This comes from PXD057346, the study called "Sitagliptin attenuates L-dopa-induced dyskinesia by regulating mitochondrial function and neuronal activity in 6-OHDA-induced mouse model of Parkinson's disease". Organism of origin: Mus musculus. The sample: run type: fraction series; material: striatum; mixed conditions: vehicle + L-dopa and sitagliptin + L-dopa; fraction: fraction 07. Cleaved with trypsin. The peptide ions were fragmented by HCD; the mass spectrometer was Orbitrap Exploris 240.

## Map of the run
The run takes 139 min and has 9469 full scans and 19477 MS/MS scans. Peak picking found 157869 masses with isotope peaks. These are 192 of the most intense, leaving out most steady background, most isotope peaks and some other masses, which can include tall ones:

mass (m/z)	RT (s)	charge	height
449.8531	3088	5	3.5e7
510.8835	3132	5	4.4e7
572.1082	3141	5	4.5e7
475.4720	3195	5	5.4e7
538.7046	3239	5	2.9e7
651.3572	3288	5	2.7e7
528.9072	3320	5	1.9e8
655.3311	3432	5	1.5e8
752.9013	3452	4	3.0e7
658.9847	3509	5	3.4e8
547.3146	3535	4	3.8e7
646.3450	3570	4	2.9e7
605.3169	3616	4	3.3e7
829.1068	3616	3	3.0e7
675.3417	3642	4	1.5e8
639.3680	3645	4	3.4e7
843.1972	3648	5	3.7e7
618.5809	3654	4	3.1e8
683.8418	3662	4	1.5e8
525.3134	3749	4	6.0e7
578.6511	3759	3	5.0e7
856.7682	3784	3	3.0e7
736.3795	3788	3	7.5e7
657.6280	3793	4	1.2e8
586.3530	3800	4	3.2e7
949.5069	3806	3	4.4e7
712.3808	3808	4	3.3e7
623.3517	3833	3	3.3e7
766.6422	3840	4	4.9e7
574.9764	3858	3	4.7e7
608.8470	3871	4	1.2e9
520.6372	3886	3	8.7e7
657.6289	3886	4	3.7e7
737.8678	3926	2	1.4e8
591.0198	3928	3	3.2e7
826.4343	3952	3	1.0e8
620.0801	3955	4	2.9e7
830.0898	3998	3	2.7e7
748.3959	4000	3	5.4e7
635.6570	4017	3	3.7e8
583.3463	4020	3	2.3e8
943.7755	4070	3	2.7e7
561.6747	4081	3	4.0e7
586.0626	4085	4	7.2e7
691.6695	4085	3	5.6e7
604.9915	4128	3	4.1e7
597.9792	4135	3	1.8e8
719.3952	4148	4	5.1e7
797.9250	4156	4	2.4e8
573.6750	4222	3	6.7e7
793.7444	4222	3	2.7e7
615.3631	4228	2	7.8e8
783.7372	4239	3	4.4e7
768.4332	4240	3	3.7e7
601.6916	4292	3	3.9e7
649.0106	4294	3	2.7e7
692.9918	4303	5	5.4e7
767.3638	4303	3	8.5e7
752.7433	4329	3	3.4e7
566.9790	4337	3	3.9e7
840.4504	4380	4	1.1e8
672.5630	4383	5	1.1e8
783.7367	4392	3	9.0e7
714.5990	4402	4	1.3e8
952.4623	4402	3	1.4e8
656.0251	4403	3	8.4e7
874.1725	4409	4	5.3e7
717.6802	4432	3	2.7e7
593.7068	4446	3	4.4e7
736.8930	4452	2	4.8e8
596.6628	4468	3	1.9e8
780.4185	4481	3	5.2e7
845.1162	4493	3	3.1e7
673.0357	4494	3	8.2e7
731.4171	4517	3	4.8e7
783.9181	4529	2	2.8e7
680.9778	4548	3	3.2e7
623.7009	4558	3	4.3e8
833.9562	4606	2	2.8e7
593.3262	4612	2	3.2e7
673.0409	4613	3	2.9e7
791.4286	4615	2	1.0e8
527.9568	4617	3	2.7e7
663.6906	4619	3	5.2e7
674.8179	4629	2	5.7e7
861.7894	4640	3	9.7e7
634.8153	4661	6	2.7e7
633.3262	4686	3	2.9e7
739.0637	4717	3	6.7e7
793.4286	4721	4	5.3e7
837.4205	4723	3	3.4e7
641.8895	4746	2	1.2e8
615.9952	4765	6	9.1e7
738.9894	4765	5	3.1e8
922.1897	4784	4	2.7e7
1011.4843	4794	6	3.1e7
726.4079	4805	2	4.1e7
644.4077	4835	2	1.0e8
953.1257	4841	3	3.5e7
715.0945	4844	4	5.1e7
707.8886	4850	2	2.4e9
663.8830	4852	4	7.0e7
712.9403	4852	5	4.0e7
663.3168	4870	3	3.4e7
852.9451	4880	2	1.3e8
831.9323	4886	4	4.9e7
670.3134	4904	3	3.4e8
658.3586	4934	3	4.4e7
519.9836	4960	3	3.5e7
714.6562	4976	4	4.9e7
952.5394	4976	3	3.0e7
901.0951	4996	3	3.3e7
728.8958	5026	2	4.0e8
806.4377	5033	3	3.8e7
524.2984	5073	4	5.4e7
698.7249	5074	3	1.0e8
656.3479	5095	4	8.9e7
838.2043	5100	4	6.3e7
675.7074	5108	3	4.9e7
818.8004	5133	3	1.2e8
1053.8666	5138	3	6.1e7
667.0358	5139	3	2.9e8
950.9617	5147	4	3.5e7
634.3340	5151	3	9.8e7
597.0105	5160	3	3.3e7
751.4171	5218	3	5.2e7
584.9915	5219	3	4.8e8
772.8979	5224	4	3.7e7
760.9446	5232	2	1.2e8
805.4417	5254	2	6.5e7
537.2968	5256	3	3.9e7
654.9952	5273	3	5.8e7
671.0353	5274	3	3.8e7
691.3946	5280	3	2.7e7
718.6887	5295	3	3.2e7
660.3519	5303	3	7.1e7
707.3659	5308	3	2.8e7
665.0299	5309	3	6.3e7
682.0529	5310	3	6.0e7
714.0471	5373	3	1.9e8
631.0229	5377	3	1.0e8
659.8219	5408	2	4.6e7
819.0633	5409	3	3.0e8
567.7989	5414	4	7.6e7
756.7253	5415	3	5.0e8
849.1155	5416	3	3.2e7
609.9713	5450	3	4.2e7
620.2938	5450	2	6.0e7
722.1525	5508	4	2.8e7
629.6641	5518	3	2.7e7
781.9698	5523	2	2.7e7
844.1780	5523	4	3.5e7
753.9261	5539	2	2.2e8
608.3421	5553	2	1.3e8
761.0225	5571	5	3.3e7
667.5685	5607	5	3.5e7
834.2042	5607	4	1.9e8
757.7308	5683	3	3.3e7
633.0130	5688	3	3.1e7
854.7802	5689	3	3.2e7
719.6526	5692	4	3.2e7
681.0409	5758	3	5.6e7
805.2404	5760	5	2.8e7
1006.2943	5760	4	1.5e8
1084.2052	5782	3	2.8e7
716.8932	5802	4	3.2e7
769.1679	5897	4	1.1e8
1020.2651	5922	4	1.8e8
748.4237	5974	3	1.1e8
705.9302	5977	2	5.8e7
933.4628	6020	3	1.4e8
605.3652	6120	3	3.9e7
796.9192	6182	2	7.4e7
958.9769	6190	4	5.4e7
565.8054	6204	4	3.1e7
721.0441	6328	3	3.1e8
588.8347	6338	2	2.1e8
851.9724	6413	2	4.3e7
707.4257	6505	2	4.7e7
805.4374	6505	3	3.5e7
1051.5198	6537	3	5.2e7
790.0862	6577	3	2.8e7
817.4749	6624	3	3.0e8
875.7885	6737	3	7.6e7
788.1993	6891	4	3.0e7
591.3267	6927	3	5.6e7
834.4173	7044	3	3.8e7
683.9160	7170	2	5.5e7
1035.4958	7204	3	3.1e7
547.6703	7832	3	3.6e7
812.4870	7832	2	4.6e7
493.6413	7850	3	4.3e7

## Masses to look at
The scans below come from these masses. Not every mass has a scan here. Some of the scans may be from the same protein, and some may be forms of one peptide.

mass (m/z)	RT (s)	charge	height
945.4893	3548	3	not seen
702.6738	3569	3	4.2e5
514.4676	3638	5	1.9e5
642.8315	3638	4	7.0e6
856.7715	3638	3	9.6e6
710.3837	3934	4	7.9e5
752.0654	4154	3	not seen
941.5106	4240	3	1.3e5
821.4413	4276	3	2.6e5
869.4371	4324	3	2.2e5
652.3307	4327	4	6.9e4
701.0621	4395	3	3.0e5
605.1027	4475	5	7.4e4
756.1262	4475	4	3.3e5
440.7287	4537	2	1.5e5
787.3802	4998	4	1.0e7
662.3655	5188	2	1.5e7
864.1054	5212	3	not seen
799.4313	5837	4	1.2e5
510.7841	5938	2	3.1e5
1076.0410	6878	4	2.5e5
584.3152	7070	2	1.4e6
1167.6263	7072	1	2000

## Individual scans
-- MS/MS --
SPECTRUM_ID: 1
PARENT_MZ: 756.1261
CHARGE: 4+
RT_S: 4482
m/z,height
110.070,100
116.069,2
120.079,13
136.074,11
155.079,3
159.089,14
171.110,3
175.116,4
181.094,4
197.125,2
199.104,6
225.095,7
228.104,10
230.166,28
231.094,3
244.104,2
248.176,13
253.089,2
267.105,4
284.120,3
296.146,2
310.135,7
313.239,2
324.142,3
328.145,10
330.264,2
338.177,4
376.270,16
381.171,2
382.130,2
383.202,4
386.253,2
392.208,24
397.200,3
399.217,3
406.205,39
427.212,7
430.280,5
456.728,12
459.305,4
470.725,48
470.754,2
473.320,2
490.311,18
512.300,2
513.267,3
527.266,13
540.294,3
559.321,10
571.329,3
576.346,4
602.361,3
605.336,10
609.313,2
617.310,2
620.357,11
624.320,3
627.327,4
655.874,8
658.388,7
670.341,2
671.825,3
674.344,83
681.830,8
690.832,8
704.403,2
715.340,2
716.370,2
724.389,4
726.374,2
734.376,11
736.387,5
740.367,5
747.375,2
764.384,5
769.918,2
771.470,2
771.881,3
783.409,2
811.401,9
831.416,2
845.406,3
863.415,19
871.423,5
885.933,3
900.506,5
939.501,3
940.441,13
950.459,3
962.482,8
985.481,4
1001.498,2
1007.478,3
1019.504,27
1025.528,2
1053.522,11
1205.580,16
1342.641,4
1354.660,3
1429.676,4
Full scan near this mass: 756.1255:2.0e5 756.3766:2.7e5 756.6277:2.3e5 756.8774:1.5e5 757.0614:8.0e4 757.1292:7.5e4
Marked peaks:
* 110.070 = immonium H
* 159.089 = immonium W
* 171.110 = int PT-CO
* 181.094 = int PT-H2O
* 199.104 = int PT
* 225.095 = int SH
* 230.166 = intact tag
* 231.094 = int TE
* 244.104 = int WG
* 253.089 = int DH
* 267.105 = int HE
* 296.146 = int HW-CO
* 310.135 = int PTE-H2O
* 324.142 = int HW
* 328.145 = int PTE
* 338.177 = int LSH
* 376.270 = y1
* 382.130 = int EDH
* 397.200 = b5-H2O(2+)
* 406.205 = b5(2+)
* 427.212 = int PTEV
* 430.280 = b2
* 470.725 = b6(2+)
* 490.311 = y2
* 527.266 = b7(2+)
* 540.294 = int PTEVL
* 559.321 = b3
* 605.336 = y3
* 617.310 = b9-H2O(2+)
* 627.327 = int PTEVLS
* 671.825 = y9(2+)
* 674.344 = b4
* 681.830 = b10-H2O(2+)
* 690.832 = b10(2+)
* 715.340 = y10(2+)
* 716.370 = y4-H2O
* 734.376 = y4
* 740.367 = b11(2+)
* 771.881 = y11(2+)
* 783.409 = a5
* 811.401 = b5
* 831.416 = b13-H2O(2+)
* 845.406 = y5-H2O
* 863.415 = y5
* 885.933 = y13(2+)
* 940.441 = b6
* 962.482 = y6
* 1001.498 = y7-H2O
* 1019.504 = y7
* 1025.528 = a7
* 1053.522 = b7
* 1205.580 = y8
* 1342.641 = y9
* 1429.676 = y10
Shortlist:
#1 (+229.16)-TVEDHELPTEVLSHWGVEEDNK(+229.16), confident, 99%
Source protein: Growth factor receptor-bound protein 14 (Grb14, Q9JLM9)

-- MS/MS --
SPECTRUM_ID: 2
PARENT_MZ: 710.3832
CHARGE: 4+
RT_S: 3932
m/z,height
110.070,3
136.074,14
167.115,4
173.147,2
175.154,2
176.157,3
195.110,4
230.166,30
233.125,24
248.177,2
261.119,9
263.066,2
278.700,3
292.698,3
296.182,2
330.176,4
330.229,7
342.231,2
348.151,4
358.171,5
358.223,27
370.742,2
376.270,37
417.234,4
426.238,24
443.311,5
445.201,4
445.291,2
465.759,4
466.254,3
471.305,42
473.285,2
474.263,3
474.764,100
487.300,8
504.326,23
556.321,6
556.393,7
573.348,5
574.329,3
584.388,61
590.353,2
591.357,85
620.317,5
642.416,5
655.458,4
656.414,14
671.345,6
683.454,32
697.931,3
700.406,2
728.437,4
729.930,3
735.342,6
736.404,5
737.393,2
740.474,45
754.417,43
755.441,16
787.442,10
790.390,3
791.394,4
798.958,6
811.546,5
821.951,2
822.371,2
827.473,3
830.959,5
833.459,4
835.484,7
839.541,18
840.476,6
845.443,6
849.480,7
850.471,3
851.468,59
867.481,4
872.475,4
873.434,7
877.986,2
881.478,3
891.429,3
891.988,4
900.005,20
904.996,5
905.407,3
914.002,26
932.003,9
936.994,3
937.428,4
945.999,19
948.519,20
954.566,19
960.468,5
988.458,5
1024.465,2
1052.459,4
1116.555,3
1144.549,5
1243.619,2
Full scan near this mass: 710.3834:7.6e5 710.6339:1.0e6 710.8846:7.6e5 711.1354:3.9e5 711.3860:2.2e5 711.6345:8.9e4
Marked peaks:
* 136.074 = immonium Y
* 167.115 = int PP-CO
* 195.110 = int PP
* 230.166 = intact tag
* 233.125 = int PY-CO
* 261.119 = int PY
* 263.066 = int M(+15.99)D
* 296.182 = y3(2+)
* 330.229 = a1
* 348.151 = int PYS
* 358.171 = int PPY
* 358.223 = b1
* 376.270 = y1
* 417.234 = y5-H2O(2+)
* 426.238 = y5(2+)
* 443.311 = a2
* 445.201 = int PPYS
* 445.291 = int N(+0.98)K(+229.16)-CO
* 465.759 = y6-H2O(2+)
* 466.254 = y6-NH3(2+)
* 471.305 = b2
* 473.285 = int N(+0.98)K(+229.16)
* 474.764 = y6(2+)
* 487.300 = y2-NH3
* 504.326 = y2
* 556.393 = a3
* 573.348 = y3-H2O
* 574.329 = y3-NH3
* 584.388 = b3
* 591.357 = y3
* 620.317 = int N(+0.98)K(+229.16)M(+15.99)
* 655.458 = a4
* 656.414 = b8(2+)
* 683.454 = b4
* 729.930 = b9(2+)
* 735.342 = int N(+0.98)K(+229.16)M(+15.99)D
* 736.404 = y4-H2O
* 737.393 = y4-NH3
* 740.474 = b5
* 754.417 = y4
* 787.442 = b10(2+)
* 811.546 = a6
* 821.951 = b11-H2O(2+)
* 830.959 = b11(2+)
* 833.459 = y5-H2O
* 839.541 = b6
* 851.468 = y5
* 872.475 = b12-H2O(2+)
* 881.478 = b12(2+)
* 936.994 = b13-H2O(2+)
* 945.999 = b13(2+)
* 948.519 = y6
* 954.566 = b7
Shortlist:
#1 (+229.16)-QLIVGVN(+0.98)K(+229.16)M(+15.99)DSTEPPYSQK(+229.16), confident, 99%
Source protein: Elongation factor 1-alpha 1 (Eef1a1, P10126)

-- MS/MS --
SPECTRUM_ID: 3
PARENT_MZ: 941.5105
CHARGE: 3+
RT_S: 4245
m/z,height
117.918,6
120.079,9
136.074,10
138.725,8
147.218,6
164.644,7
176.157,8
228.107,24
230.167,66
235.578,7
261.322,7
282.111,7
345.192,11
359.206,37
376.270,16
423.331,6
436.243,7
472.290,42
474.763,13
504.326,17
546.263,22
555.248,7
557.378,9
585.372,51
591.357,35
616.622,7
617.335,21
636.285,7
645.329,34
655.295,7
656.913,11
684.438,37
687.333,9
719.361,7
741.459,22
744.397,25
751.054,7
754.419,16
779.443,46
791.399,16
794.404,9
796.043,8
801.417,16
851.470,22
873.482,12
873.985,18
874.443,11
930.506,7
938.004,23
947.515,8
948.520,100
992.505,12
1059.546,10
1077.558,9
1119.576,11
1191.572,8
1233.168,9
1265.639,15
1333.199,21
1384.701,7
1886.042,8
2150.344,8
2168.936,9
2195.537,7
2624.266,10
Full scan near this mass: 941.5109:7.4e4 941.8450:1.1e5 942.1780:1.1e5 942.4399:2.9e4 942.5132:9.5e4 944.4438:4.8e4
Relative to scan 2, this peptide measures about 15.99 Da lighter. Recurring here: that scan's y1, y2, y3, y4, y5, y6 and y6(2+). Moved by the same mass, divided by the ion's charge: that scan's b10(2+) to 779.443, b12(2+) to 873.482, b13(2+) to 938.004.
Marked peaks:
* 136.074 = immonium Y
* 230.167 = intact tag
* 359.206 = b1
* 376.270 = y1
* 472.290 = b2
* 474.763 = y6(2+)
* 504.326 = y2
* 557.378 = a3
* 585.372 = b3
* 591.357 = y3
* 684.438 = b4
* 741.459 = b5
* 754.419 = y4
* 779.443 = b10(2+)
* 851.470 = y5
* 873.482 = b12(2+)
* 873.985 = b12(2+) iso1
* 930.506 = y6-H2O
* 938.004 = b13(2+)
* 948.520 = y6
* 1059.546 = y7-H2O
* 1077.558 = y7
* 1119.576 = y16(2+)
* 1265.639 = y9
Shortlist:
#1 (+229.16)-Q(+0.98)LIVGVNK(+229.16)MDSTEPPYSQK(+229.16), confident, 99%
Source protein: Elongation factor 1-alpha 1 (Eef1a1, P10126)

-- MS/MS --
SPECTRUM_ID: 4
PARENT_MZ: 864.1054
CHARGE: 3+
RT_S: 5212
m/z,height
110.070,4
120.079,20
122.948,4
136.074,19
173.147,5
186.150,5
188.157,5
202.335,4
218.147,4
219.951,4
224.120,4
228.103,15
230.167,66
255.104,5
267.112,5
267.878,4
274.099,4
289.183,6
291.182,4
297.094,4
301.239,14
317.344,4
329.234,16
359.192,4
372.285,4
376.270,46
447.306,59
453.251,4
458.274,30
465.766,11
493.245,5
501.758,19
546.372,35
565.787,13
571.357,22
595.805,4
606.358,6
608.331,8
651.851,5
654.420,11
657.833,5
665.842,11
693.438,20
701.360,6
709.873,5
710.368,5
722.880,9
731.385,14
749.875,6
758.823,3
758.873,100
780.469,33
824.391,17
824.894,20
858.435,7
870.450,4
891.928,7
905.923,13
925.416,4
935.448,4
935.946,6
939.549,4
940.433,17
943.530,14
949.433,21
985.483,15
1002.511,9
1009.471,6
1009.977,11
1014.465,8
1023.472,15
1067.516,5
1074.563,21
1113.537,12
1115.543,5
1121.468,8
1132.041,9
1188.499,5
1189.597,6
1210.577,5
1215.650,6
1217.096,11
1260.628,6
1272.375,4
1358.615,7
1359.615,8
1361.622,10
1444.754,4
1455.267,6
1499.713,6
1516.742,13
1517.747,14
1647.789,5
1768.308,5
Marked peaks:
* 120.079 = immonium F
* 136.074 = immonium Y
* 230.167 = intact tag
* 274.099 = int SAD
* 301.239 = a1
* 329.234 = b1
* 376.270 = y1
* 447.306 = y2
* 458.274 = b2
* 493.245 = b6-NH3(2+)
* 501.758 = b6(2+)
* 546.372 = y3
* 565.787 = b7(2+)
* 571.357 = b3
* 665.842 = b9(2+)
* 693.438 = y4
* 701.360 = b10(2+)
* 731.385 = b4
* 749.875 = b11-H2O(2+)
* 758.873 = b11(2+)
* 780.469 = y5
* 824.391 = b12(2+)
* 824.894 = b12(2+) iso1
* 858.435 = parent-NH3(3+)
* 870.450 = b5-NH3
* 905.923 = b13(2+)
* 940.433 = b14-H2O(2+)
* 943.530 = y6
* 949.433 = b14(2+)
* 985.483 = b6-NH3
* 1002.511 = b6
* 1014.465 = b15-NH3(2+)
* 1074.563 = y7
* 1113.537 = b7-NH3
* 1189.597 = y8
* 1260.628 = y9
* 1499.713 = b11-NH3
* 1516.742 = b11
* 1517.747 = b11 iso1
* 1647.789 = b12
Shortlist:
#1 (+229.16)-VEIC(+57.02)RDQLSADMYSFVAK(+229.16), confident, 99%
Source protein: Rho GTPase-activating protein 44 (Arhgap44, Q5SSM3)

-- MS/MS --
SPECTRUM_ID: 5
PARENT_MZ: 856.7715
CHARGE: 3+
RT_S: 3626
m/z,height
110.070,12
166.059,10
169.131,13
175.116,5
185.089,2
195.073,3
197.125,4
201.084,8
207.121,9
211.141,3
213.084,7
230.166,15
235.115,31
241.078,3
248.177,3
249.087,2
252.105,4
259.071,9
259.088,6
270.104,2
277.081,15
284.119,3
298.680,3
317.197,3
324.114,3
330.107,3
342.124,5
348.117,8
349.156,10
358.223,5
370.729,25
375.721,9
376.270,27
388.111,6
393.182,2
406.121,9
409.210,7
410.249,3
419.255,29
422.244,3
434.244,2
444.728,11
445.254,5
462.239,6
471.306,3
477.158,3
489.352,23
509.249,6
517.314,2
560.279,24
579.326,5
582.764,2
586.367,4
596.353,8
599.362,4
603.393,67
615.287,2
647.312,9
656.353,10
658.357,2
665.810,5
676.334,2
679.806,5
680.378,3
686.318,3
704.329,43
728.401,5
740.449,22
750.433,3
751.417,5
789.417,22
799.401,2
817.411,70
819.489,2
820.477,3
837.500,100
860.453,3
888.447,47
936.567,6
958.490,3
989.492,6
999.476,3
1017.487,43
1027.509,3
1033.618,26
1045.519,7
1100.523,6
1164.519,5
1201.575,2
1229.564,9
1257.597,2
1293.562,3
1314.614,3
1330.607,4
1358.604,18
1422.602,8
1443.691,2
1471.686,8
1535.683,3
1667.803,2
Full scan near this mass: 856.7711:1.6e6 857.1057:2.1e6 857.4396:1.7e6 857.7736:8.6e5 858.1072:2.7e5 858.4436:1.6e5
Marked peaks:
* 110.070 = immonium H
* 169.131 = int PV-CO
* 197.125 = int PV
* 201.084 = int AE
* 207.121 = int PH-CO
* 211.141 = int LP
* 230.166 = intact tag
* 235.115 = int PH
* 241.078 = int EE-H2O
* 249.087 = int EM(+15.99)-CO
* 252.105 = int HN
* 259.071 = int EM(+15.99)-H2O
* 259.088 = int EE
* 277.081 = int EM(+15.99)
* 317.197 = b1
* 330.107 = int AEM(+15.99)-H2O
* 348.117 = int AEM(+15.99)
* 349.156 = int PHN
* 370.729 = y4(2+)
* 376.270 = y1
* 388.111 = int EM(+15.99)E-H2O
* 406.121 = int EM(+15.99)E
* 419.255 = y5(2+)
* 445.254 = b2
* 462.239 = int PHNI
* 477.158 = int AEM(+15.99)E
* 489.352 = y2
* 517.314 = y7(2+)
* 560.279 = b3
* 586.367 = y3-NH3
* 603.393 = y3
* 647.312 = b4
* 658.357 = int PVPHNI
* 676.334 = a5
* 686.318 = b5-H2O
* 704.329 = b5
* 740.449 = y4
* 789.417 = a6
* 799.401 = b6-H2O
* 817.411 = b6
* 820.477 = y5-NH3
* 837.500 = y5
* 860.453 = a7
* 888.447 = b7
* 936.567 = y6
* 989.492 = a8
* 999.476 = b8-H2O
* 1017.487 = b8
* 1033.618 = y7
* 1100.523 = b9-CH4SO
* 1164.519 = b9
* 1229.564 = b10-CH4SO
* 1293.562 = b10
* 1358.604 = b11-CH4SO
* 1422.602 = b11
* 1471.686 = b12-CH4SO
* 1535.683 = b12
* 1667.803 = b14-CH4SO
Shortlist:
#1 (+229.16)-SQDSGIAEM(+15.99)EELPVPHNIK(+229.16), confident, 99%
Source protein: Phytanoyl-CoA hydroxylase-interacting protein-like (Phyhipl, Q8BGT8)

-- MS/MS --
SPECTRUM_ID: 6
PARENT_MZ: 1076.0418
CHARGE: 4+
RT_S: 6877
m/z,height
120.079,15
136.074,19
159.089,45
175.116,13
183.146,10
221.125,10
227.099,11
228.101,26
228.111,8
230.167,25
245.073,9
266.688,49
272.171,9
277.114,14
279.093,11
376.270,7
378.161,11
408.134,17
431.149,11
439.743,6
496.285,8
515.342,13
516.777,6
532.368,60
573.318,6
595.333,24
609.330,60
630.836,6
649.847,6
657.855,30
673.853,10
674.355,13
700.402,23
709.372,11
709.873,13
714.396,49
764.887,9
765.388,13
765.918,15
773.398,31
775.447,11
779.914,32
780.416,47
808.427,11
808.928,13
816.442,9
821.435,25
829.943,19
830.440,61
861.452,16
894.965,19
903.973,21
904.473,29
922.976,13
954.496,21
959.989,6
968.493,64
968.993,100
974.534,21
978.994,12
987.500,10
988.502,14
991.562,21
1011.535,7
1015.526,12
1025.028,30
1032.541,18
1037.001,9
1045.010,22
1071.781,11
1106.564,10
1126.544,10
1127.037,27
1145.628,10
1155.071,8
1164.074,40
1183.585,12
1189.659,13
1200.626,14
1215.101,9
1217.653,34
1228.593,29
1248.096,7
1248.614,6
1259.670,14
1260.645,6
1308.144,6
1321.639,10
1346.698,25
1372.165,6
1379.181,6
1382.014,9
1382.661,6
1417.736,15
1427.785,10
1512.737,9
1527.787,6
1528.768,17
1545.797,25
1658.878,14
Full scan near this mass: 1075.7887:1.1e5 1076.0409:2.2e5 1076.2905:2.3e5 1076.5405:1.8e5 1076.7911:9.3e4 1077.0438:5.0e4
Marked peaks:
* 120.079 = immonium F
* 136.074 = immonium Y
* 159.089 = immonium W
* 175.116 = y1
* 227.099 = int PE
* 230.167 = intact tag
* 245.073 = int DE
* 266.688 = y2(2+)
* 277.114 = int FE
* 279.093 = int YD
* 378.161 = int TFE
* 408.134 = int YDE
* 431.149 = int DEW
* 439.743 = b5(2+)
* 496.285 = b6(2+)
* 515.342 = y2-NH3
* 516.777 = y6(2+)
* 532.368 = y2
* 573.318 = y7(2+)
* 609.330 = b8(2+)
* 657.855 = b9(2+)
* 673.853 = y9(2+)
* 674.355 = y9(2+) iso1
* 709.372 = y10(2+)
* 709.873 = y10(2+) iso1
* 714.396 = b10(2+)
* 764.887 = y11-NH3(2+)
* 765.388 = y11-NH3(2+) iso1
* 773.398 = y11(2+)
* 775.447 = y4
* 779.914 = b11(2+)
* 780.416 = b11(2+) iso1
* 821.435 = b12-H2O(2+)
* 829.943 = y12(2+)
* 830.440 = b12(2+)
* 861.452 = b5-NH3
* 894.965 = b13-H2O(2+)
* 903.973 = b13(2+)
* 904.473 = b13(2+) iso1
* 922.976 = y13(2+)
* 968.493 = b14(2+)
* 968.993 = b14(2+) iso1
* 974.534 = b6-NH3
* 978.994 = y14-NH3(2+)
* 987.500 = y14(2+)
* 991.562 = b6
* 1015.526 = y6-NH3
* 1025.028 = b15(2+)
* 1032.541 = y6
* 1045.010 = y15(2+)
* 1106.564 = b16(2+)
* 1126.544 = y16(2+)
* 1127.037 = y16(2+) iso1
* 1145.628 = y7
* 1155.071 = b17-H2O(2+)
* 1164.074 = b17(2+)
* 1189.659 = a8
* 1200.626 = b8-NH3
* 1217.653 = b8
* 1228.593 = b18(2+)
* 1259.670 = y8
* 1321.639 = b19(2+)
* 1346.698 = y9
* 1417.736 = y10
* 1427.785 = b10
* 1512.737 = b23-NH3(2+)
* 1527.787 = y11-H2O
* 1528.768 = y11-NH3
* 1545.797 = y11
* 1658.878 = y12
Shortlist:
#1 (+229.16)-SYLRELPEPLMTFELYDEWIQASNIQEQDK(+229.16)R picked at isotope +1, confident, 99%
Source protein: Rho GTPase-activating protein 44 (Arhgap44, Q5SSM3)

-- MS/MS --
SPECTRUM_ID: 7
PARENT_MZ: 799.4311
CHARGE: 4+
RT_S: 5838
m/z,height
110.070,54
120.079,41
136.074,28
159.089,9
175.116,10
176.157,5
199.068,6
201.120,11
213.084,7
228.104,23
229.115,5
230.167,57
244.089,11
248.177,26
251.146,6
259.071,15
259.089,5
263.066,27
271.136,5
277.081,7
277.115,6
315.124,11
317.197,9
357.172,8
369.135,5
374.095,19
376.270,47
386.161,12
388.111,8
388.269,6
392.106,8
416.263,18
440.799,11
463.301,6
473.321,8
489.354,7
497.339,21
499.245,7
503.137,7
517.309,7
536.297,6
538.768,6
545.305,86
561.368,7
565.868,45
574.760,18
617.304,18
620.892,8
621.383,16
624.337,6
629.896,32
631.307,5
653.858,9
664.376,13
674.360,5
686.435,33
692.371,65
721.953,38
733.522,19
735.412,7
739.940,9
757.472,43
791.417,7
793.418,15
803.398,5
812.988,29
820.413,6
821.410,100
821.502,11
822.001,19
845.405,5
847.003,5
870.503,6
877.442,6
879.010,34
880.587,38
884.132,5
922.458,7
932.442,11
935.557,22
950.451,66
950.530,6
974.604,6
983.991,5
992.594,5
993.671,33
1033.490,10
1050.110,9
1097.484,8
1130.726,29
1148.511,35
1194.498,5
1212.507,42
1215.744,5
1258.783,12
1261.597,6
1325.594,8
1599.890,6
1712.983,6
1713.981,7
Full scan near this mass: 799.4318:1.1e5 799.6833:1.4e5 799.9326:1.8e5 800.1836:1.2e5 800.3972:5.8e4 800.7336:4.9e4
Marked peaks:
* 110.070 = immonium H
* 120.079 = immonium F
* 201.120 = int VE-CO
* 229.115 = int VE
* 230.167 = intact tag
* 244.089 = int DQ
* 251.146 = int HL
* 259.071 = int EM(+15.99)-H2O
* 259.089 = int EE
* 263.066 = int M(+15.99)D
* 271.136 = int QAA
* 277.081 = int EM(+15.99)
* 277.115 = int EF
* 315.124 = int DQA
* 317.197 = b1
* 357.172 = int LDQ
* 374.095 = int EM(+15.99)D-H2O
* 376.270 = y1
* 386.161 = int DQAA
* 388.269 = a2
* 392.106 = int EM(+15.99)D
* 416.263 = b2
* 440.799 = y3(2+)
* 497.339 = y4(2+)
* 517.309 = a3
* 545.305 = b3
* 565.868 = y5(2+)
* 621.383 = y6-NH3(2+)
* 629.896 = y6(2+)
* 664.376 = a4
* 674.360 = b4-H2O
* 686.435 = y7(2+)
* 692.371 = b4
* 721.953 = y8(2+)
* 733.522 = y2
* 757.472 = y9(2+)
* 793.418 = a5
* 803.398 = b5-H2O
* 812.988 = y10-NH3(2+)
* 821.410 = b5
* 821.502 = y10(2+)
* 822.001 = y10(2+) iso1
* 870.503 = y11-NH3(2+)
* 879.010 = y11(2+)
* 880.587 = y3
* 884.132 = y18(3+)
* 922.458 = a6
* 932.442 = b6-H2O
* 935.557 = y12(2+)
* 950.451 = b6
* 993.671 = y4
* 1033.490 = b7-CH4SO
* 1097.484 = b7
* 1130.726 = y5
* 1148.511 = b8-CH4SO
* 1194.498 = b8-H2O
* 1212.507 = b8
* 1258.783 = y6
* 1261.597 = b9-CH4SO
* 1325.594 = b9
Shortlist:
#1 (+229.16)-SVEFEEM(+15.99)DILDQAALQHLFK(+229.16)K(+229.16), confident, 99%
Source protein: UDP-glucose 4-epimerase (Gale, Q8R059)

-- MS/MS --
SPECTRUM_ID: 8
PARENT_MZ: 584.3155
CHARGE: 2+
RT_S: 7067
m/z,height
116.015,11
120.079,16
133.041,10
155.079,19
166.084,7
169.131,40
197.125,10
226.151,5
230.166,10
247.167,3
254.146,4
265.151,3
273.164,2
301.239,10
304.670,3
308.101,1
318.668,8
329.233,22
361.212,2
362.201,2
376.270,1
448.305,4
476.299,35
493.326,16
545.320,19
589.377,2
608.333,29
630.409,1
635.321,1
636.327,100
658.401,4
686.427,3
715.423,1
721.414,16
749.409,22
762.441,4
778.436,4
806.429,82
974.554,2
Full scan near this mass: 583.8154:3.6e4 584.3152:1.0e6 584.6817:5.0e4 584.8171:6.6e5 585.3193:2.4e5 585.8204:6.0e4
Marked peaks:
* 120.079 = immonium F
* 133.041 = immonium C(cam)
* 155.079 = int GP
* 166.084 = y1
* 169.131 = int PV-CO
* 197.125 = int PV
* 230.166 = intact tag
* 254.146 = int GPV
* 265.151 = y2
* 301.239 = a1
* 308.101 = int FC(+57.02)
* 329.233 = b1
* 362.201 = y3
* 448.305 = a2
* 476.299 = b2
* 608.333 = a3
* 636.327 = b3
* 721.414 = a4
* 749.409 = b4
* 778.436 = a5
* 806.429 = b5
Shortlist:
#1 (+229.16)-VFC(+57.02)IGPVF, confident, 99%
Source protein: Aspartate--tRNA ligase, cytoplasmic (Dars1, Q922B2)

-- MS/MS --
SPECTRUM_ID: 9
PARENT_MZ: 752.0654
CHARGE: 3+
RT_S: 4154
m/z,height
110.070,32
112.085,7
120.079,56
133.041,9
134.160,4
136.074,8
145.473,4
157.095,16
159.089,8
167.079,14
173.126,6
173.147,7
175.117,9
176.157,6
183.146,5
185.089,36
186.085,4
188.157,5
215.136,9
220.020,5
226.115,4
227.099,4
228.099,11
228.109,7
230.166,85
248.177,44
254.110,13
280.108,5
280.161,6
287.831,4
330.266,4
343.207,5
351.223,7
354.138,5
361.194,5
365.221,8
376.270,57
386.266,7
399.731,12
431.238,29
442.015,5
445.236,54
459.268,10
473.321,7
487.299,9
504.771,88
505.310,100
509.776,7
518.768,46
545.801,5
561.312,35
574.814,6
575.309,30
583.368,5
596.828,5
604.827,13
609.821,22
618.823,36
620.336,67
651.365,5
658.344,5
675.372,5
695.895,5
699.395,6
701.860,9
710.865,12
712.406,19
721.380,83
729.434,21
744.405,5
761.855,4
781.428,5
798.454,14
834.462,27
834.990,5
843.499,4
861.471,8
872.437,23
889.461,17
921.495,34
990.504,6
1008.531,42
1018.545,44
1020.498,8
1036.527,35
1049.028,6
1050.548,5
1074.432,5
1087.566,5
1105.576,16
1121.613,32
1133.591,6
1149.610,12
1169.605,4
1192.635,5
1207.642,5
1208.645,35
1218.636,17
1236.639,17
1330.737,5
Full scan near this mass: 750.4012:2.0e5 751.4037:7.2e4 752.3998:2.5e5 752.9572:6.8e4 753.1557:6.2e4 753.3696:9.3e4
Marked peaks:
* 112.085 = immonium R-NH3
* 120.079 = immonium F
* 133.041 = immonium C(cam)
* 157.095 = int SP-CO
* 167.079 = int SP-H2O
* 185.089 = int SP
* 215.136 = int LT
* 230.166 = intact tag
* 361.194 = y4(2+)
* 365.221 = b4(2+)
* 376.270 = y1
* 386.266 = b1
* 445.236 = b5(2+)
* 487.299 = y2-H2O
* 505.310 = y2
* 509.776 = y7(2+)
* 518.768 = b6(2+)
* 575.309 = b7(2+)
* 583.368 = b3-NH3
* 609.821 = b8-H2O(2+)
* 618.823 = b8(2+)
* 620.336 = y3
* 658.344 = b9-H2O(2+)
* 701.860 = b10-H2O(2+)
* 710.865 = b10(2+)
* 712.406 = b4-NH3
* 721.380 = y4
* 729.434 = b4
* 834.462 = y5
* 861.471 = a5
* 872.437 = b5-NH3
* 889.461 = b5
* 921.495 = y6
* 1008.531 = a6
* 1018.545 = y7
* 1036.527 = b6
* 1087.566 = y8-H2O
* 1105.576 = y8
* 1121.613 = a7
* 1149.610 = b7
* 1208.645 = a8
* 1218.636 = b8-H2O
* 1236.639 = b8
Shortlist:
#1 (+229.16)-RLTEC(+57.02)FLSPSLTDEK(+229.16), confident, 99%
Source protein: Isoform 3 of cAMP and cAMP-inhibited cGMP 3',5'-cyclic phosphodiesterase 10A (Pde10a, Q8CA95-3) (or a close relative)

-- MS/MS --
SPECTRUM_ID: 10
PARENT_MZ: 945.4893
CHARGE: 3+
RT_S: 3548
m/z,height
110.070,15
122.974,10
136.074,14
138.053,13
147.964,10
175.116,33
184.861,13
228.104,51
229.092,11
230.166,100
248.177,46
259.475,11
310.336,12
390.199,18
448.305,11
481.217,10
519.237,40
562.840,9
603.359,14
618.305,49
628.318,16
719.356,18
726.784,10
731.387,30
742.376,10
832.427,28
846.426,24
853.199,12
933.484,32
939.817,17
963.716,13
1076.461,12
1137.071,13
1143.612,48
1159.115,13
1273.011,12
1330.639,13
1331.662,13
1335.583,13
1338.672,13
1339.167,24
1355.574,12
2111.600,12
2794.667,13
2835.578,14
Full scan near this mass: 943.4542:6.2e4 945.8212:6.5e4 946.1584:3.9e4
Marked peaks:
* 175.116 = y1
* 230.166 = intact tag
* 390.199 = b1
* 519.237 = b2
* 618.305 = b3
* 719.356 = y6
* 731.387 = b4
* 832.427 = y7
* 846.426 = b10(2+)
* 933.484 = y8
* 939.817 = parent-NH3(3+)
* 1143.612 = y10
Shortlist:
#1 (+229.16)-C(+57.02)EVLC(+57.02)NQSNK(+229.16)PITLTVEQSR, fairly confident, 90%
Source protein: Transmembrane 9 superfamily member 4 (Tm9sf4, Q8BH24)

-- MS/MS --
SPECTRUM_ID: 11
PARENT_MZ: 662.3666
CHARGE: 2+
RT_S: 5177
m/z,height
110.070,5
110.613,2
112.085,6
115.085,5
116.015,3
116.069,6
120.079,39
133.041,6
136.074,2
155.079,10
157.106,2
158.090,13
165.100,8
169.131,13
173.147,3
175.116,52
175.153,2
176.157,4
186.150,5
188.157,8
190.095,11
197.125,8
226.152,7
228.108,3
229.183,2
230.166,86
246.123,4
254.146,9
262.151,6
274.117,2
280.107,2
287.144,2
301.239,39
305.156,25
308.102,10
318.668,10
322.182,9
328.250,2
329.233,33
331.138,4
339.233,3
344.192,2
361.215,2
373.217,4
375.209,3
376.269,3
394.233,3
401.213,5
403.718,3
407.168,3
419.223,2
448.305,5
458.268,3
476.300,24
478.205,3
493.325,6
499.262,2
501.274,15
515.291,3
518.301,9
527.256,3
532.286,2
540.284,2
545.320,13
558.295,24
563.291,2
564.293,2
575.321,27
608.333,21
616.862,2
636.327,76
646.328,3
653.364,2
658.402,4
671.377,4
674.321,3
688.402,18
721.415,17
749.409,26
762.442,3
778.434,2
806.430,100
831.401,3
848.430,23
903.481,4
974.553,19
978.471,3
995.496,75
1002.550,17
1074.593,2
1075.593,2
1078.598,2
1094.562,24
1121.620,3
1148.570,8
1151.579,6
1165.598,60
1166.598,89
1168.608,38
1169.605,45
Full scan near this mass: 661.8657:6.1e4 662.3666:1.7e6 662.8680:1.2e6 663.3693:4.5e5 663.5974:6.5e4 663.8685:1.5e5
Relative to scan 8, the neutral mass is about 156.10 Da heavier. Shared peaks include scan 8's b1, b2, b3, b4 and b5. Moved by the same mass: scan 8's y1 to 322.182 (y2 here), y3 to 518.301 (y4 here).
Marked peaks:
* 112.085 = immonium R-NH3
* 120.079 = immonium F
* 133.041 = immonium C(cam)
* 155.079 = int GP
* 157.106 = y1-H2O
* 158.090 = y1-NH3
* 169.131 = int PV-CO
* 175.116 = y1
* 197.125 = int PV
* 230.166 = intact tag
* 246.123 = int C(+57.02)I-CO
* 254.146 = int GPV
* 274.117 = int C(+57.02)I
* 280.107 = int FC(+57.02)-CO
* 301.239 = a1
* 305.156 = y2-NH3
* 308.102 = int FC(+57.02)
* 322.182 = y2
* 329.233 = b1
* 331.138 = int C(+57.02)IG
* 344.192 = int PVF
* 401.213 = int GPVF
* 448.305 = a2
* 476.300 = b2
* 478.205 = int FC(+57.02)IG
* 501.274 = y4-NH3
* 518.301 = y4
* 558.295 = y5-NH3
* 575.321 = y5
* 608.333 = a3
* 636.327 = b3
* 653.364 = parent-H2O(2+)
* 671.377 = y6-NH3
* 688.402 = y6
* 721.415 = a4
* 749.409 = b4
* 778.434 = a5
* 806.430 = b5
* 831.401 = y7-NH3
* 848.430 = y7
* 903.481 = b6
* 974.553 = a7
* 978.471 = y8-NH3
* 995.496 = y8
* 1002.550 = b7
Shortlist:
#1 (+229.16)-VFC(+57.02)IGPVFR, confident, 99%
Source protein: Aspartate--tRNA ligase, cytoplasmic (Dars1, Q922B2)

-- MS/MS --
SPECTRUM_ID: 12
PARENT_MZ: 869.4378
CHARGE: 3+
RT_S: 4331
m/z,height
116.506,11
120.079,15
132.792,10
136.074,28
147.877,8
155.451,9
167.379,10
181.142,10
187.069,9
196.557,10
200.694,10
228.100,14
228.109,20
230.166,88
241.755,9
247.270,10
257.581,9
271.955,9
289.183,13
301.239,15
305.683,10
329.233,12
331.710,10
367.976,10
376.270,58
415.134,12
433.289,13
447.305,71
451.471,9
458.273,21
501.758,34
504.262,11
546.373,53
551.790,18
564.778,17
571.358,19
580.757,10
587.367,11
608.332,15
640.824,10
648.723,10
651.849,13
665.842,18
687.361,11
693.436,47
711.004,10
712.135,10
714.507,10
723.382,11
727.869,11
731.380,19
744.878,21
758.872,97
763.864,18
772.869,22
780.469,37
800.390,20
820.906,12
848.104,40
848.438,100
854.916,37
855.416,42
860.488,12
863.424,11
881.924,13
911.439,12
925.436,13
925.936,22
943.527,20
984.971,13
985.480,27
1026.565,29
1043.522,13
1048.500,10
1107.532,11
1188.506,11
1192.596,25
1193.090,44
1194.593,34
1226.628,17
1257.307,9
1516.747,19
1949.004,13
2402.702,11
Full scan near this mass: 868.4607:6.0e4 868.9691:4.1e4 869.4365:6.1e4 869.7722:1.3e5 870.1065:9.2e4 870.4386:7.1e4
Compared with scan 4, this peptide measures about 16.00 Da heavier. Shared peaks include scan 4's b11, b11(2+), y1, y2, y3, y4, y5 and y6.
Marked peaks:
* 120.079 = immonium F
* 136.074 = immonium Y
* 230.166 = intact tag
* 301.239 = a1
* 329.233 = b1
* 376.270 = y1
* 447.305 = y2
* 458.273 = b2
* 501.758 = b6(2+)
* 546.373 = y3
* 571.358 = b3
* 665.842 = b9(2+)
* 693.436 = y4
* 731.380 = b4
* 758.872 = b11(2+)
* 780.469 = y5
* 848.104 = parent-CH4SO(3+)
* 848.438 = parent-CH4SO(3+) iso1
* 863.424 = parent-H2O(3+)
* 943.527 = y6
* 985.480 = b6-NH3
* 1026.565 = y7-CH4SO
* 1226.628 = b8-NH3
* 1516.747 = b11
Shortlist:
#1 (+229.16)-VEIC(+57.02)RDQLSADM(+15.99)YSFVAK(+229.16), confident, 99%
Source protein: Rho GTPase-activating protein 44 (Arhgap44, Q5SSM3)

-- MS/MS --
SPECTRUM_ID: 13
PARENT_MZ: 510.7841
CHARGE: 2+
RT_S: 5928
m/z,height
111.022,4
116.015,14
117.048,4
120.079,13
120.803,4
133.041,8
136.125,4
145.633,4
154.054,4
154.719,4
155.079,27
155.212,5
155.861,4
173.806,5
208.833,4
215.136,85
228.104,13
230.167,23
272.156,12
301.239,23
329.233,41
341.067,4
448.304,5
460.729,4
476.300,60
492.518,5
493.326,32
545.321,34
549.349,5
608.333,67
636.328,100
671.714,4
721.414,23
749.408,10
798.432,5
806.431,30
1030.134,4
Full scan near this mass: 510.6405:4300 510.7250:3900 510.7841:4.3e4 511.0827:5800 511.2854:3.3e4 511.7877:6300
Compared with scan 8, the neutral mass is about 147.06 Da lighter. Recurring here: scan 8's b1, b2, b3, b4 and b5. Moved by the same mass: scan 8's y3 to 215.136 (y2 here).
Marked peaks:
* 120.079 = immonium F
* 133.041 = immonium C(cam)
* 155.079 = int GP
* 215.136 = y2
* 230.167 = intact tag
* 272.156 = y3
* 301.239 = a1
* 329.233 = b1
* 448.304 = a2
* 476.300 = b2
* 608.333 = a3
* 636.328 = b3
* 721.414 = a4
* 749.408 = b4
* 806.431 = b5
Shortlist:
#1 (+229.16)-VFC(+57.02)IGPV, fairly confident, 90%
Source protein: Aspartate--tRNA ligase, cytoplasmic (Dars1, Q922B2)

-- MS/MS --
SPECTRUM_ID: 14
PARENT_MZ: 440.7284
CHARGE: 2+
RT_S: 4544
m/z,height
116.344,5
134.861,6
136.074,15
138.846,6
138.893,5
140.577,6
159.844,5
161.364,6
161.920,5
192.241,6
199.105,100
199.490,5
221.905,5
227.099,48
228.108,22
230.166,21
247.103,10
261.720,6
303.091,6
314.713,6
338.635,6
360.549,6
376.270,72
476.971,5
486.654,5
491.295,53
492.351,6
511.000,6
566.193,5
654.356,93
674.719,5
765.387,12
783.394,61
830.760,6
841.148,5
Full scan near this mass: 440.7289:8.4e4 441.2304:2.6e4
Marked peaks:
* 199.105 = a2
* 227.099 = b2
* 654.356 = y5
Shortlist:
#1 (+42.01)-SPERPPR, tentative, 60%
Source protein: Unconventional myosin-XVIIIa (Myo18a, A0A4Y5WWJ7), if the peptide is right

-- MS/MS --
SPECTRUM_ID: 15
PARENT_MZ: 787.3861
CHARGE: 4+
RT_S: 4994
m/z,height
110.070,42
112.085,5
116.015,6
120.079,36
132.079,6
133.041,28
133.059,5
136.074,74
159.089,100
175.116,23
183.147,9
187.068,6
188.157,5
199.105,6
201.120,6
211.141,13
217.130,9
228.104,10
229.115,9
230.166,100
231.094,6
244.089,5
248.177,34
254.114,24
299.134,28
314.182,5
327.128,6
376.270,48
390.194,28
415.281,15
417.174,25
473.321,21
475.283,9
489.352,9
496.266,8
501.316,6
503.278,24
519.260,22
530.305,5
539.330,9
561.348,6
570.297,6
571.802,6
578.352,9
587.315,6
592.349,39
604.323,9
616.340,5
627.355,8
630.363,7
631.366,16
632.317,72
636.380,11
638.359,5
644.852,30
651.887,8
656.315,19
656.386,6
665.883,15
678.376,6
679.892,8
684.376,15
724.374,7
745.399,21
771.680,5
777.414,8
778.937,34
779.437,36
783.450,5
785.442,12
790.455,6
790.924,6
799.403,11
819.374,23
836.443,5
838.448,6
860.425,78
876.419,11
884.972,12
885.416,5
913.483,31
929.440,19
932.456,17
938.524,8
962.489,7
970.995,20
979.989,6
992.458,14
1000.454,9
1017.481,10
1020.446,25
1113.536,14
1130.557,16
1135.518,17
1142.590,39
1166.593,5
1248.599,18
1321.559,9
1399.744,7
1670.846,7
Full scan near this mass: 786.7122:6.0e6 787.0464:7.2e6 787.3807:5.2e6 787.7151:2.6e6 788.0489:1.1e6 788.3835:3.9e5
Marked peaks:
* 110.070 = immonium H
* 112.085 = immonium R-NH3
* 133.041 = immonium C(cam)
* 136.074 = immonium Y
* 159.089 = immonium W
* 175.116 = y1
* 183.147 = int PI-CO
* 201.120 = int LD-CO
* 211.141 = int PI
* 229.115 = int LD
* 230.166 = intact tag
* 390.194 = b1
* 415.281 = int GK(+229.16)
* 475.283 = a2
* 503.278 = b2
* 519.260 = y4
* 530.305 = int DGK(+229.16)
* 571.802 = y9(2+)
* 604.323 = a3
* 627.355 = int PDGK(+229.16)
* 632.317 = b3
* 656.315 = y5
* 745.399 = b4
* 778.937 = y11(2+)
* 779.437 = y11(2+) iso1
* 819.374 = y6
* 836.443 = y12(2+)
* 860.425 = b5
* 884.972 = y13(2+)
* 913.483 = y14(2+)
* 932.456 = y7
* 962.489 = y15-NH3(2+)
* 970.995 = y15(2+)
* 992.458 = a6
* 1020.446 = b6
* 1142.590 = y9
* 1321.559 = b8
Shortlist:
#1 (+229.16)-C(+57.02)IELDC(+57.02)WDGPDGK(+229.16)PIIYHGWTR, confident, 99%
Source protein: 1-phosphatidylinositol 4,5-bisphosphate phosphodiesterase gamma-2 (Plcg2, Q8CIH5)

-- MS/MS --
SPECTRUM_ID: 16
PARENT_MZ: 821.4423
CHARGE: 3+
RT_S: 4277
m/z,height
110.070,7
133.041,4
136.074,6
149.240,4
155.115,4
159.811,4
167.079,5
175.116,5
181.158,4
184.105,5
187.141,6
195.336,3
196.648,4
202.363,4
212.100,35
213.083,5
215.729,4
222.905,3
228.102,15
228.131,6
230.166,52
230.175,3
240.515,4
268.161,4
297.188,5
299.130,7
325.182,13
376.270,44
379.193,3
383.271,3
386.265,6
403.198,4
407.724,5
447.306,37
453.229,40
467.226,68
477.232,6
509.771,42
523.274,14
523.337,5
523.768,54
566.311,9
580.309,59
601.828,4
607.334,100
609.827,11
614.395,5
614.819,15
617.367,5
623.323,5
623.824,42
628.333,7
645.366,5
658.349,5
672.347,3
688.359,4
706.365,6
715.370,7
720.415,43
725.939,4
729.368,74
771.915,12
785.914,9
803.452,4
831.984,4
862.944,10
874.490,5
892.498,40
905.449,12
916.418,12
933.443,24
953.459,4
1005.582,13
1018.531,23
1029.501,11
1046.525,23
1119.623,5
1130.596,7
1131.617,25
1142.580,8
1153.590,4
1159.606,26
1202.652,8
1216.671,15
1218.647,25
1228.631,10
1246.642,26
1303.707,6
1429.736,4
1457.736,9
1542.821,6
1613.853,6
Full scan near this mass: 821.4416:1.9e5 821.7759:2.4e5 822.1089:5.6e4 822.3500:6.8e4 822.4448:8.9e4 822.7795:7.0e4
Marked peaks:
* 133.041 = immonium C(cam)
* 184.105 = int PN-CO
* 212.100 = int PN
* 228.131 = int NL
* 230.166 = intact tag
* 299.130 = int SPN
* 325.182 = int PNL
* 376.270 = y1
* 386.265 = b1
* 403.198 = b4(2+)
* 447.306 = y2
* 467.226 = b5(2+)
* 523.768 = b6(2+)
* 580.309 = b7(2+)
* 607.334 = y3
* 614.819 = b8-H2O(2+)
* 617.367 = a3
* 623.824 = b8(2+)
* 628.333 = b3-NH3
* 645.366 = b3
* 672.347 = b9(2+)
* 720.415 = y4
* 729.368 = b10(2+)
* 785.914 = b11(2+)
* 803.452 = y5-H2O
* 862.944 = b13-H2O(2+)
* 874.490 = y6-H2O
* 892.498 = y6
* 905.449 = a5
* 916.418 = b5-NH3
* 933.443 = b5
* 1005.582 = y7
* 1018.531 = a6
* 1029.501 = b6-NH3
* 1046.525 = b6
* 1119.623 = y8
* 1131.617 = a7
* 1142.580 = b7-NH3
* 1159.606 = b7
* 1216.671 = y9
* 1218.647 = a8
* 1228.631 = b8-H2O
* 1246.642 = b8
* 1303.707 = y10
* 1429.736 = a10
* 1457.736 = b10
Shortlist:
#1 (+229.16)-RC(+57.02)VC(+57.02)QILSPNLATLC(+57.02)AK(+229.16), confident, 99%
Source protein: Leucine-rich repeat and fibronectin type-III domain-containing protein 5 (Lrfn5, Q8BXA0)

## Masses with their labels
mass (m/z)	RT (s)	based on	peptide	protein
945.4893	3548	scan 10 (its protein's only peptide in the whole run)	(+229.16)-C(+57.02)EVLC(+57.02)NQSNK(+229.16)PITLTVEQSR	Tm9sf4 (rests on one peptide)
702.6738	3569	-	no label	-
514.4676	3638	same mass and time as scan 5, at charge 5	(+229.16)-SQDSGIAEM(+15.99)EELPVPHNIK(+229.16)	Phyhipl
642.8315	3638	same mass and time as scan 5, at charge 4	(+229.16)-SQDSGIAEM(+15.99)EELPVPHNIK(+229.16)	Phyhipl
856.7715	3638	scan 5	(+229.16)-SQDSGIAEM(+15.99)EELPVPHNIK(+229.16)	Phyhipl
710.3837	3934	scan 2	(+229.16)-QLIVGVN(+0.98)K(+229.16)M(+15.99)DSTEPPYSQK(+229.16)	Eef1a1
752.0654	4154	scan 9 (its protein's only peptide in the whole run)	(+229.16)-RLTEC(+57.02)FLSPSLTDEK(+229.16)	Pde10a (or a close relative) (rests on one peptide)
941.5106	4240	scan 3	(+229.16)-Q(+0.98)LIVGVNK(+229.16)MDSTEPPYSQK(+229.16)	Eef1a1
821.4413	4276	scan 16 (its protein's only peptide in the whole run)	(+229.16)-RC(+57.02)VC(+57.02)QILSPNLATLC(+57.02)AK(+229.16)	Lrfn5 (rests on one peptide)
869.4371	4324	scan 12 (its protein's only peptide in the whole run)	(+229.16)-VEIC(+57.02)RDQLSADM(+15.99)YSFVAK(+229.16)	Arhgap44 (rests on one peptide)
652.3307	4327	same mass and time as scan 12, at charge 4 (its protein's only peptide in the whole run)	(+229.16)-VEIC(+57.02)RDQLSADM(+15.99)YSFVAK(+229.16)	Arhgap44 (rests on one peptide)
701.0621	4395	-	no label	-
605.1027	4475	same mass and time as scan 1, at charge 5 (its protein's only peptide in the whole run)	(+229.16)-TVEDHELPTEVLSHWGVEEDNK(+229.16)	Grb14 (rests on one peptide)
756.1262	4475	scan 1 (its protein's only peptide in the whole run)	(+229.16)-TVEDHELPTEVLSHWGVEEDNK(+229.16)	Grb14 (rests on one peptide)
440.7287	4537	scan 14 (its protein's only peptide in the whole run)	(+42.01)-SPERPPR (uncertain)	Myo18a, if the peptide is right (rests on one peptide)
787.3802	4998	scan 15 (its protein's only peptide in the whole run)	(+229.16)-C(+57.02)IELDC(+57.02)WDGPDGK(+229.16)PIIYHGWTR	Plcg2 (rests on one peptide)
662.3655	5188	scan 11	(+229.16)-VFC(+57.02)IGPVFR	Dars1
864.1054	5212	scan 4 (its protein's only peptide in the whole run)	(+229.16)-VEIC(+57.02)RDQLSADMYSFVAK(+229.16)	Arhgap44 (rests on one peptide)
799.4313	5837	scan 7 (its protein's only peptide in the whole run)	(+229.16)-SVEFEEM(+15.99)DILDQAALQHLFK(+229.16)K(+229.16)	Gale (rests on one peptide)
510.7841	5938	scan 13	(+229.16)-VFC(+57.02)IGPV	Dars1
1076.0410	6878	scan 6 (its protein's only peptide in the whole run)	(+229.16)-SYLRELPEPLMTFELYDEWIQASNIQEQDK(+229.16)R picked at isotope +1	Arhgap44 (rests on one peptide)
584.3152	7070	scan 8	(+229.16)-VFC(+57.02)IGPVF	Dars1
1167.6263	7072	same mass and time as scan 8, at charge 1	(+229.16)-VFC(+57.02)IGPVF	Dars1

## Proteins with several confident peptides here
- Scans 4, 6 and 12: 2 peptides of Rho GTPase-activating protein 44 (Arhgap44, Q5SSM3). These scans cover residues 190-207 and 329-359 of its 814 residues.
- Scans 8, 11 and 13: 3 peptides of Aspartate--tRNA ligase, cytoplasmic (Dars1, Q922B2). These scans cover residues 265-273 of its 501 residues.